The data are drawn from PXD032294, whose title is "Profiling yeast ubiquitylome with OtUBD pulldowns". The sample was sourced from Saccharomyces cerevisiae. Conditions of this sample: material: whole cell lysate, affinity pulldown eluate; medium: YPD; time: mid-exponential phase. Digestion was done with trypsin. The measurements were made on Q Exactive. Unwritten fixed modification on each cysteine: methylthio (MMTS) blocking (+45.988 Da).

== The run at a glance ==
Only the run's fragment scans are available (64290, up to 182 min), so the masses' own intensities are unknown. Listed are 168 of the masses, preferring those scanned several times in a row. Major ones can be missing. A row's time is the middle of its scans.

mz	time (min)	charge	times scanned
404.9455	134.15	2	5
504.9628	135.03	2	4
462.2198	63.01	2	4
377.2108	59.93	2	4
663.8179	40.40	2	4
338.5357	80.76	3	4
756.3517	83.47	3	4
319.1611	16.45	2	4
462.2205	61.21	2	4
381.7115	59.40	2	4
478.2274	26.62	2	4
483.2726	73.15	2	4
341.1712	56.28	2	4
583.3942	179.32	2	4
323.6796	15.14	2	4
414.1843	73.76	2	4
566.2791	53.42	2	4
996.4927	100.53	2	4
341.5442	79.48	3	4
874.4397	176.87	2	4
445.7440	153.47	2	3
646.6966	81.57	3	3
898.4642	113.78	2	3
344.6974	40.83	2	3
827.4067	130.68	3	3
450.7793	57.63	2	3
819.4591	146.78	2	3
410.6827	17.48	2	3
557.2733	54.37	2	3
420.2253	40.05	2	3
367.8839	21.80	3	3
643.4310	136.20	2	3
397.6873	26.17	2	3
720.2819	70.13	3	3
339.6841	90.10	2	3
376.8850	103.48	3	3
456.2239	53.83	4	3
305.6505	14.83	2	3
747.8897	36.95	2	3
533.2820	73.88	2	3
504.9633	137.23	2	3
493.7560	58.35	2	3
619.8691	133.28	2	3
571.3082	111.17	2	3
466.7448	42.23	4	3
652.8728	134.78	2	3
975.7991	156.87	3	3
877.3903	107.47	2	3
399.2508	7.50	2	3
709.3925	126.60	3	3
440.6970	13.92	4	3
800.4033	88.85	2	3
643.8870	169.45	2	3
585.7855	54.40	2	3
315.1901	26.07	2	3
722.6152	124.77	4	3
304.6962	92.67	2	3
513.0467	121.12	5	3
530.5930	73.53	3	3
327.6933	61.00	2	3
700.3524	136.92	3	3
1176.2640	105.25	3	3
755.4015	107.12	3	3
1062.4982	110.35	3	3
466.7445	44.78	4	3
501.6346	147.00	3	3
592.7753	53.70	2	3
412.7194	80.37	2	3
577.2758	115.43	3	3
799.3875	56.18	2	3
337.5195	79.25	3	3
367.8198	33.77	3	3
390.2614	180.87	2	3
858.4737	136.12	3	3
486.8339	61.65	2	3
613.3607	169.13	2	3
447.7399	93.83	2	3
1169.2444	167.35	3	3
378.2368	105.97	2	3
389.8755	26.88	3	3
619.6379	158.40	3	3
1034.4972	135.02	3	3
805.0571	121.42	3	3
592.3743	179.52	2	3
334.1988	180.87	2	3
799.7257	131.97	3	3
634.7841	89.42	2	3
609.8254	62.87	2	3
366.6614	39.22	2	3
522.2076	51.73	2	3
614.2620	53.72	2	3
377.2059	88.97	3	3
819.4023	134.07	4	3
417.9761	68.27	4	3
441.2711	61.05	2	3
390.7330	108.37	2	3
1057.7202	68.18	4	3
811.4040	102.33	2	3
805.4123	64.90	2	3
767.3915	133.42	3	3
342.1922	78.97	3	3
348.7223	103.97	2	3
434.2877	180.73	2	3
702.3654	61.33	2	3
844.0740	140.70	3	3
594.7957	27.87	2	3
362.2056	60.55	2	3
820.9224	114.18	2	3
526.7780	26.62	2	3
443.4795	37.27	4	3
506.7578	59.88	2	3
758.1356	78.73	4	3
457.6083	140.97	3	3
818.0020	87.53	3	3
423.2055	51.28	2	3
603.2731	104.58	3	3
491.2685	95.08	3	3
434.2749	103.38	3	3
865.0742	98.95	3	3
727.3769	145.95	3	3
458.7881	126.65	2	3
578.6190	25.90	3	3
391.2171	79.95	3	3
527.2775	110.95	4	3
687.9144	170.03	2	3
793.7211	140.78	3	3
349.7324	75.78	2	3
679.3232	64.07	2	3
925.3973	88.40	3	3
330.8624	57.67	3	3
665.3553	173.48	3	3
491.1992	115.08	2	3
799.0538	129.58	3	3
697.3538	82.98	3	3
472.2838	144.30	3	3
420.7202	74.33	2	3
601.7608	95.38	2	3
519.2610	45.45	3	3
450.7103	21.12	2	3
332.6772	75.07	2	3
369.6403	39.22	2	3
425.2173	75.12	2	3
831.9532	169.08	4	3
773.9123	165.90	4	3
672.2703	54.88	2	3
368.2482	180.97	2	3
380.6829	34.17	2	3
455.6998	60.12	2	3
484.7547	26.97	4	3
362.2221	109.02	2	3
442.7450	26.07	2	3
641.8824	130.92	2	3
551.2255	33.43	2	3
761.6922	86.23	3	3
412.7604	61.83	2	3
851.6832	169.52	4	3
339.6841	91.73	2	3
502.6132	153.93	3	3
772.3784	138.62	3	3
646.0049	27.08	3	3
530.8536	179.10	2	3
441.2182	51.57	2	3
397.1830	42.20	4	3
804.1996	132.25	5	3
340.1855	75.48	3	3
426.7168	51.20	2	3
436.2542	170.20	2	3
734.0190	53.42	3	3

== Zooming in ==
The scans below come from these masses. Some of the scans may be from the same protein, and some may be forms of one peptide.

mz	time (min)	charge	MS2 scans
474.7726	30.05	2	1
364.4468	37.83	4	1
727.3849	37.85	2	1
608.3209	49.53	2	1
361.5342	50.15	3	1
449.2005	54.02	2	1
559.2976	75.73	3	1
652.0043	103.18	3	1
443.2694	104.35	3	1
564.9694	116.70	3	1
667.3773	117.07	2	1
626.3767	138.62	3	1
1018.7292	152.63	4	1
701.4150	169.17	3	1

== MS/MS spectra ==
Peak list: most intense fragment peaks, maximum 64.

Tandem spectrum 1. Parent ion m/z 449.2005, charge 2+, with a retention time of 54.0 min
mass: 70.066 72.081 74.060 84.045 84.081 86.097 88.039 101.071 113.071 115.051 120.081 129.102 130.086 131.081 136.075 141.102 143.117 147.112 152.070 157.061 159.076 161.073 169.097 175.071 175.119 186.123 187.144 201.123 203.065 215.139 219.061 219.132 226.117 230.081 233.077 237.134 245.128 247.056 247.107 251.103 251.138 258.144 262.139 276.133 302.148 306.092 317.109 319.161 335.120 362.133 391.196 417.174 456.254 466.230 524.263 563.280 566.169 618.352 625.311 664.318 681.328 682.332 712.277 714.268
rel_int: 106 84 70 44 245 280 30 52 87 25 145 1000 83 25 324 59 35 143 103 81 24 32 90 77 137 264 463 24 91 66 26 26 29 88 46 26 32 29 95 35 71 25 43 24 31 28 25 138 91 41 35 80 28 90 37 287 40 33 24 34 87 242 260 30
Assignments: 70.066 imm(P) | 84.081 imm(K-NH3) | 88.039 imm(D) | 120.081 imm(F) | 129.102 y(1)-H2O | 130.086 y(1)-NH3 | 147.112 y(1) | 169.097 b(2)-NH3 | 186.123 b(2) | 262.139 y(2) | 302.148 int PFG | 317.109 b(3)-H2O | 319.161 y(3) | 335.120 b(3) | 417.174 int PFGD | 466.230 y(4) | 563.280 y(5) | 712.277 y(6)
Best hit: GKCPFGDK
Confidence: 0.99

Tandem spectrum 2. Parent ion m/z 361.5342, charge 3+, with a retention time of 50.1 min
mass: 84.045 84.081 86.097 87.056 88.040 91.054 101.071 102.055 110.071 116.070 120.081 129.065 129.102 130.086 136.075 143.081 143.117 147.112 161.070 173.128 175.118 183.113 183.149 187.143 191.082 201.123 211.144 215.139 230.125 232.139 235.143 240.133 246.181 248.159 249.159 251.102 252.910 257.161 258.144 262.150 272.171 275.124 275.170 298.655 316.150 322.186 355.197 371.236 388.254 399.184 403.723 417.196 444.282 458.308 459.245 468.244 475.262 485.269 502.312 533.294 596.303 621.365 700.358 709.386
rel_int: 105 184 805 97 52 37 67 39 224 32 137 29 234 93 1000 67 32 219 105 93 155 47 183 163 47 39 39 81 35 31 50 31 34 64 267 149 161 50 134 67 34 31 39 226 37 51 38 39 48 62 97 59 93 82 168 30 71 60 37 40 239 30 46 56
Assignments: 86.097 imm(L/I) | 110.071 imm(H) | 120.081 imm(F) | 136.075 imm(Y) | 175.118 y(1) | 183.149 int IP-CO | 211.144 int IP | 230.125 y(3)++ | 249.159 a(2) | 275.124 int HH | 298.655 y(4)++ | 322.186 y(2) | 355.197 y(5)++ | 403.723 y(6)++ | 459.245 y(3) | 596.303 y(4) | 709.386 y(5)
Best hit: YIPIHHFR
Confidence: 0.99

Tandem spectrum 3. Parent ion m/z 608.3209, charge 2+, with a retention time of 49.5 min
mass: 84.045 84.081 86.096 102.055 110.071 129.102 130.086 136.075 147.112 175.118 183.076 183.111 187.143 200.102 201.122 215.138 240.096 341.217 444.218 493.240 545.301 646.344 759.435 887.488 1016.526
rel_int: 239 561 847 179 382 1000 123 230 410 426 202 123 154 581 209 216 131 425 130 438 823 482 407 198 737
Assignments: 84.045 imm(E-H2O) | 86.096 imm(L/I) | 102.055 imm(E) | 175.118 y(1) | 183.076 b(2)-NH3 | 187.143 int LT-CO | 200.102 b(2) | 215.138 int LT | 545.301 y(5) | 646.344 y(6) | 759.435 y(7) | 887.488 y(8) | 1016.526 y(9)
Best hit: AQEQLTPSVSR
Confidence: 0.99

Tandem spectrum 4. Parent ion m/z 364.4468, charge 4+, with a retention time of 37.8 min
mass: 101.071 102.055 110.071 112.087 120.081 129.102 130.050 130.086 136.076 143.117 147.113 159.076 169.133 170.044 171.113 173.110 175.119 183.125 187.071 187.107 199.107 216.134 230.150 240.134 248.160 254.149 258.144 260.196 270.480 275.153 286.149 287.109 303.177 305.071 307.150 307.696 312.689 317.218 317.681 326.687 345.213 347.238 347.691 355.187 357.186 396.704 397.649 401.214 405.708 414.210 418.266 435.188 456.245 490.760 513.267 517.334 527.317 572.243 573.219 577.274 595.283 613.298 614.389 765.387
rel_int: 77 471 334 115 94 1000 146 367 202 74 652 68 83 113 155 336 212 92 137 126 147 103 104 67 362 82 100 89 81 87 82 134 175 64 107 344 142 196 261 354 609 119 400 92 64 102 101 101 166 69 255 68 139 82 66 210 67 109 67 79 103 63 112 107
Assignments: 102.055 imm(E) | 110.071 imm(H) | 129.102 y(1)-H2O | 130.086 y(1)-NH3 | 147.113 y(1) | 173.110 y(3)++ | 199.107 b(2)-NH3 | 216.134 b(2) | 230.150 y(2)-H2O | 248.160 y(2) | 258.144 b(5)++ | 345.213 y(3) | 355.187 b(7)++ | 396.704 b(8)-H2O++ | 405.708 b(8)++ | 456.245 y(13)+++ | 490.760 b(10)++ | 513.267 y(5)-H2O
Best hit: SKEGLHGTLGEPTK selected as M+1
Confidence: 0.99

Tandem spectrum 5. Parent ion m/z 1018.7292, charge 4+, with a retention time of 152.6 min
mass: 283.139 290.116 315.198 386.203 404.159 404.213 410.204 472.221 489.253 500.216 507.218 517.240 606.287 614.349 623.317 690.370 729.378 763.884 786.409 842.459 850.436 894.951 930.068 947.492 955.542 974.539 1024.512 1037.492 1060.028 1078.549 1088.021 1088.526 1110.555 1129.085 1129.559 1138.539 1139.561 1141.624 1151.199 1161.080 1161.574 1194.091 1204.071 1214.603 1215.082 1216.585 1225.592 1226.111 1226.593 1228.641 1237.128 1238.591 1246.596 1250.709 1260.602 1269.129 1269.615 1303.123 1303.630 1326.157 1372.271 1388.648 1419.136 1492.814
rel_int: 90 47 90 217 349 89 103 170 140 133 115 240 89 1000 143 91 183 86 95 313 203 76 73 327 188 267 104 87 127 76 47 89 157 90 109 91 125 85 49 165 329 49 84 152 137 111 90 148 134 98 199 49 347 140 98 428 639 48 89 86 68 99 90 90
Assignments: 283.139 int PAN | 386.203 y(3)-H2O | 404.213 y(3) | 410.204 b(5) | 507.218 b(6)-NH3 | 606.287 b(7)-NH3 | 614.349 y(5) | 623.317 b(7) | 729.378 y(6) | 842.459 y(7) | 955.542 y(8) | 1141.624 y(9) | 1216.585 y(19)++ | 1228.641 y(10)
Best hit: SGPPANVASSDTNVDEVFFNRHDEEESWILDPIQEK
Confidence: 0.90

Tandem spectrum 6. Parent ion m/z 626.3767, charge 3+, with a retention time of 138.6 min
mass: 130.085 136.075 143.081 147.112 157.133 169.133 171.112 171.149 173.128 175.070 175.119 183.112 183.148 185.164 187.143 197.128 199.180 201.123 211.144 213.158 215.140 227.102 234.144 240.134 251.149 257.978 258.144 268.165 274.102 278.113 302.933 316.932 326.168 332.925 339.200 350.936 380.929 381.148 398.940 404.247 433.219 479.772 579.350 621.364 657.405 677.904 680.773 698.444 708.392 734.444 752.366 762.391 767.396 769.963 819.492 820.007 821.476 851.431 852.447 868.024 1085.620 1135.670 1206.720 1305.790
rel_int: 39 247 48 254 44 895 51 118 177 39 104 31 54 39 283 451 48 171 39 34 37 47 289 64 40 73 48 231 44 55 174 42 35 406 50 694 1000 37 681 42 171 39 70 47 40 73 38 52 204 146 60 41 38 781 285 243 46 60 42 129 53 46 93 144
Assignments: 130.085 y(1)-NH3 | 143.081 b(2) | 147.112 y(1) | 234.144 y(2) | 240.134 b(3) | 258.144 y(5)-H2O++ | 268.165 int APV | 339.200 b(4) | 404.247 y(4) | 621.364 y(12)++ | 677.904 y(13)++ | 734.444 y(14)++ | 762.391 y(8) | 769.963 y(15)++ | 819.492 y(16)++ | 868.024 y(17)++ | 1085.620 y(11)
Best hit: AAPVAIIRPLIGATEAVSK
Confidence: 0.99

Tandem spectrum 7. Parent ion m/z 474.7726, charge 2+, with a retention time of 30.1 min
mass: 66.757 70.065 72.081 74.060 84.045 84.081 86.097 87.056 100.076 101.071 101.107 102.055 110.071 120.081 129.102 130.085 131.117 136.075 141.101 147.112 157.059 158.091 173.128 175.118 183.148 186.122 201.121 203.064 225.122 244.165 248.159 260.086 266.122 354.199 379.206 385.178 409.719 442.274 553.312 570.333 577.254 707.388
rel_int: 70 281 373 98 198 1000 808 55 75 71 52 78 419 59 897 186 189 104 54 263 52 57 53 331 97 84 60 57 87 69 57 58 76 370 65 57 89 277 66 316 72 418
Assignments: 70.065 imm(P) | 84.045 imm(Q-NH3) | 86.097 imm(L/I) | 101.071 imm(Q) | 110.071 imm(H) | 158.091 y(1)-NH3 | 175.118 y(1) | 225.122 b(2)-NH3 | 266.122 int QH | 354.199 y(6)++ | 379.206 b(3) | 409.719 y(7)-NH3++ | 442.274 y(4) | 570.333 y(5) | 707.388 y(6)
Best hit: LQHQGPLR
Confidence: 0.95

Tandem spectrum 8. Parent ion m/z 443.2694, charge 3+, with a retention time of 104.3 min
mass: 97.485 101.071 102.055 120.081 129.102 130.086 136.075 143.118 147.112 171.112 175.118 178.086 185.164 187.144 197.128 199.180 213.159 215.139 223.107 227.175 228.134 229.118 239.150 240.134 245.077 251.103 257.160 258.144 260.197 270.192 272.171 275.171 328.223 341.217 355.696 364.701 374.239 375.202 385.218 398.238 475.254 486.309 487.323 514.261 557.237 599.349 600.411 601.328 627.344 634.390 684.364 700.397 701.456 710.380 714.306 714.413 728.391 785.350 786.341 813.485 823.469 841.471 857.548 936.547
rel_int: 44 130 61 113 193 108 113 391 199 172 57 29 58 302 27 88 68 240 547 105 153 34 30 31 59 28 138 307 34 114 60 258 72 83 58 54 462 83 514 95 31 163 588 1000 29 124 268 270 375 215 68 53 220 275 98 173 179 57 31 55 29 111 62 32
Assignments: none made
Best hit: no reliable match

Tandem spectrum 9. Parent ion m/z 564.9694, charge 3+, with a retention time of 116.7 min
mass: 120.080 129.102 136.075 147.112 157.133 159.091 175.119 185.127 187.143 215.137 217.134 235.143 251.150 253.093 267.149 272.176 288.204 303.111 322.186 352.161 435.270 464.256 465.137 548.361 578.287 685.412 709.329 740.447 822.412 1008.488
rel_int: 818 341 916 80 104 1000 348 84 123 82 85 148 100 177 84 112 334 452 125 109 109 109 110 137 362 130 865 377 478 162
Assignments: 157.133 a(2) | 159.091 imm(W) | 175.119 y(1) | 185.127 b(2) | 251.150 int HL | 322.186 b(3) | 435.270 b(4) | 578.287 y(5) | 685.412 b(6) | 709.329 y(6) | 822.412 y(7) | 1008.488 y(8)
Best hit: LAHLIHWIMNTTSR
Confidence: 0.99

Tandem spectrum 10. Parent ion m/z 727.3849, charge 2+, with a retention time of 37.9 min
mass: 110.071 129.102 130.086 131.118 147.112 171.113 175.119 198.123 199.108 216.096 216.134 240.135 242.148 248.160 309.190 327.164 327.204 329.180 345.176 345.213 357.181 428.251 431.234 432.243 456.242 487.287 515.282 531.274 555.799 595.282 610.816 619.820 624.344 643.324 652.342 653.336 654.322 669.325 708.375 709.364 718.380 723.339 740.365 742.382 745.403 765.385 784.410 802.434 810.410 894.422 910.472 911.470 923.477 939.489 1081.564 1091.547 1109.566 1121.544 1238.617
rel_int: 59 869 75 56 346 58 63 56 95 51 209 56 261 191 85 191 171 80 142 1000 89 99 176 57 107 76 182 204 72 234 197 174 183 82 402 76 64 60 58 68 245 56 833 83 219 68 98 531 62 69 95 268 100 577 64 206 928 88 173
Assignments: 110.071 imm(H) | 129.102 y(1)-H2O | 130.086 y(1)-NH3 | 147.112 y(1) | 171.113 int GL | 198.123 b(2)-H2O | 199.108 b(2)-NH3 | 216.134 b(2) | 248.160 y(2) | 327.164 b(3)-H2O | 327.204 y(3)-H2O | 329.180 int GTLG | 345.176 b(3) | 345.213 y(3) | 428.251 int KEGL | 456.242 y(4)-H2O | 487.287 a(5) | 515.282 b(5) | 531.274 y(5) | 610.816 y(12)-H2O++ | 619.820 y(12)++ | 624.344 a(6) | 652.342 b(6) | 654.322 b(13)++ | 709.364 b(7) | 718.380 p-H2O++ | 745.403 y(7) | 784.410 y(8)-H2O | 802.434 y(8) | 810.410 b(8) | 923.477 b(9) | 939.489 y(9) | 1081.564 a(11) | 1091.547 b(11)-H2O | 1109.566 b(11) | 1238.617 y(12)
Best hit: SKEGLHGTLGEPTK
Confidence: 0.99

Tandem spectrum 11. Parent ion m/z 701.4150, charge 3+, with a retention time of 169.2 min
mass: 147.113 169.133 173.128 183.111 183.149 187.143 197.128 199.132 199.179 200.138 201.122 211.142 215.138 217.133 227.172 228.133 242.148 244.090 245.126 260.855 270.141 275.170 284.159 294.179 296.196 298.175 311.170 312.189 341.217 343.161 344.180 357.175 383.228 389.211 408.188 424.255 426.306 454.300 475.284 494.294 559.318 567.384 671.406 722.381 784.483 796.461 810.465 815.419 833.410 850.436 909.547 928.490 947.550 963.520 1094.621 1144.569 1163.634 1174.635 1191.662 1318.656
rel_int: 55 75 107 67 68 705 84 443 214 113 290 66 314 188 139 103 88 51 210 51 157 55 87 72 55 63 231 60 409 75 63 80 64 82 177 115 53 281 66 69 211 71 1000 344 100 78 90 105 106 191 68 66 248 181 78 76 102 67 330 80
Assignments: 147.113 y(1) | 173.128 a(2) | 183.111 b(2)-H2O | 201.122 b(2) | 270.141 b(3)-H2O | 275.170 y(2) | 294.179 int PLT-H2O | 312.189 int PLT | 383.228 b(4)-H2O | 389.211 y(3) | 559.318 y(5) | 722.381 y(6) | 833.410 y(7)-NH3 | 850.436 y(7) | 963.520 y(8) | 1163.634 y(10)
Best hit: VTSILPLTLSLLQYGLNQK selected as M+1
Confidence: 0.99

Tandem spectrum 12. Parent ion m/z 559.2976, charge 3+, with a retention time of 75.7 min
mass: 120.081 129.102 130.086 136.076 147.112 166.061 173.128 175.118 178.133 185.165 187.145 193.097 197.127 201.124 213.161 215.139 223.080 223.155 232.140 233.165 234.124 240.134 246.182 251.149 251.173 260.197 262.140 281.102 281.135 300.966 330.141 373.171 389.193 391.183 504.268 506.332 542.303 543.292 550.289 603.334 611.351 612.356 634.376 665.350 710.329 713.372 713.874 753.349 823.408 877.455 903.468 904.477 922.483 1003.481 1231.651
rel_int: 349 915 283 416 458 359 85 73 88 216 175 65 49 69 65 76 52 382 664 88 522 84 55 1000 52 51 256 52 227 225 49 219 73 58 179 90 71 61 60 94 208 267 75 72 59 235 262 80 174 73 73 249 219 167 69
Assignments: 129.102 y(1)-H2O | 130.086 y(1)-NH3 | 136.076 imm(Y) | 147.112 y(1) | 223.155 a(2) | 251.149 b(2) | 262.140 y(2) | 373.171 y(3)-H2O | 389.193 int HPPG | 391.183 y(3) | 504.268 y(4) | 603.334 y(5) | 713.372 y(13)++ | 713.874 y(13)++ iso1
Best hit: LHPPGHSAYLVIEDK
Confidence: 0.99

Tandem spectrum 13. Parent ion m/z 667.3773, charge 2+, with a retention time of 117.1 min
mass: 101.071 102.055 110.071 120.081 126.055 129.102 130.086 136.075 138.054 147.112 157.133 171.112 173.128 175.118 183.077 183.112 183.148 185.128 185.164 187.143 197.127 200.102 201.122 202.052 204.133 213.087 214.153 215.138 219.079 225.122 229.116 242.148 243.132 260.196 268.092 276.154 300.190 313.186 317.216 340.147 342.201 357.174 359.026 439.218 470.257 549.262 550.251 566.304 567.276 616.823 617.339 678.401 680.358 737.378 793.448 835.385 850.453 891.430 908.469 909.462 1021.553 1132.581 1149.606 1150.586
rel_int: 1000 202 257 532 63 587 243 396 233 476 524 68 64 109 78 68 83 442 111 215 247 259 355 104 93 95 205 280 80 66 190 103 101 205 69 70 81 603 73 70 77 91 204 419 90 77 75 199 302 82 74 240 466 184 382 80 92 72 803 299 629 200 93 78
Assignments: 101.071 imm(Q) | 102.055 imm(E) | 129.102 y(1)-H2O | 130.086 y(1)-NH3 | 136.075 imm(Y) | 147.112 y(1) | 157.133 a(2) | 185.128 b(2) | 200.102 int AQ | 201.122 int ID-CO | 214.153 int QI-CO | 229.116 int ID | 242.148 int QI | 276.154 y(2) | 313.186 b(3) | 342.201 int IDI | 357.174 int QID | 439.218 y(3) | 470.257 int QIDI | 549.262 y(4)-H2O | 550.251 y(4)-NH3 | 566.304 y(9)-H2O++ | 567.276 y(4) | 680.358 y(5) | 793.448 y(6) | 908.469 y(7) | 1021.553 y(8) | 1132.581 y(9)-NH3 | 1149.606 y(9)
Best hit: LAQIDILQYEK
Confidence: 0.90

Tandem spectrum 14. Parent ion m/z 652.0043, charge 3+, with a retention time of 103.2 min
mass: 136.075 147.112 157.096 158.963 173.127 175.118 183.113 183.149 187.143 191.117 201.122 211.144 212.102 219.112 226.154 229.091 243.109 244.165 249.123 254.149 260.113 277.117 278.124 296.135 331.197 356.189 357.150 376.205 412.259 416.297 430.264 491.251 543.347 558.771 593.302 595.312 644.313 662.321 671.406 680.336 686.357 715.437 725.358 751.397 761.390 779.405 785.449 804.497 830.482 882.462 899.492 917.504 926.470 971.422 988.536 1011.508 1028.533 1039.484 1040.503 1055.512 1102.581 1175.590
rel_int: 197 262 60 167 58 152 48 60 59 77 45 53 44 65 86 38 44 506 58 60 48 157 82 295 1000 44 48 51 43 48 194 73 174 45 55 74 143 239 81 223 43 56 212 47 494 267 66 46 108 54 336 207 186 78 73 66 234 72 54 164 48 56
Assignments: 147.112 y(1) | 157.096 y(3)-H2O++ | 173.127 int LS-CO | 183.113 int LS-H2O | 183.149 int PL-CO | 201.122 int LS | 211.144 int PL | 226.154 y(2)-H2O | 229.091 int NN | 243.109 int NQ | 244.165 y(2) | 249.123 int FE-CO | 277.117 int FE | 278.124 b(3)-H2O | 296.135 b(3) | 331.197 y(3) | 356.189 int NQL | 357.150 int NNQ | 430.264 y(4) | 543.347 y(5) | 593.302 b(6) | 662.321 b(7)-H2O | 671.406 y(6) | 680.336 b(7) | 761.390 b(8)-H2O | 779.405 b(8) | 785.449 y(7) | 882.462 y(8)-NH3 | 899.492 y(8) | 926.470 b(9) | 1011.508 y(9)-NH3 | 1028.533 y(9) | 1055.512 b(10)
Best hit: ASHPLSSVFENNQLVSPK
Confidence: 0.99

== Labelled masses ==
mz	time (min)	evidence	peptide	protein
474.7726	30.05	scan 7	LQHQGPLR	VPS35
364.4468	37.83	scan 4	SKEGLHGTLGEPTK selected as M+1	APE3
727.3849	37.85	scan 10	SKEGLHGTLGEPTK	APE3
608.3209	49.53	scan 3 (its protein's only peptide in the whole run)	AQEQLTPSVSR	PEX6 (rests on one peptide)
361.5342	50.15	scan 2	YIPIHHFR	VPS35
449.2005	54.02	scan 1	GKCPFGDK	APE3
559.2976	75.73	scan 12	LHPPGHSAYLVIEDK	VPS35
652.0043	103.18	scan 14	ASHPLSSVFENNQLVSPK	GEA1
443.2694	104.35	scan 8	unlabelled	-
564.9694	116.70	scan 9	LAHLIHWIMNTTSR	VPS35
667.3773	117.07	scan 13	LAQIDILQYEK	GEA1
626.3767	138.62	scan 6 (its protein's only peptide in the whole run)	AAPVAIIRPLIGATEAVSK	ATG2 (rests on one peptide)
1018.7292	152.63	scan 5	SGPPANVASSDTNVDEVFFNRHDEEESWILDPIQEK	VPS35
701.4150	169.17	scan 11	VTSILPLTLSLLQYGLNQK selected as M+1	AOS1

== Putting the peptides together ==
- Scans 1, 4 and 10: 2 peptides of Aminopeptidase Y (APE3, P37302). These scans cover residues 211-218 and 239-252 of its 537 residues.
- Scans 2, 5, 7, 9 and 12: 5 peptides of Vacuolar protein sorting-associated protein 35 (VPS35, P34110). These scans cover residues 178-185, 466-480, 498-547 and 916-923 of its 944 residues.
- Scans 13 and 14: 2 peptides of ARF guanine-nucleotide exchange factor 1 (GEA1, P47102). These scans cover residues 789-799 and 1015-1032 of its 1408 residues.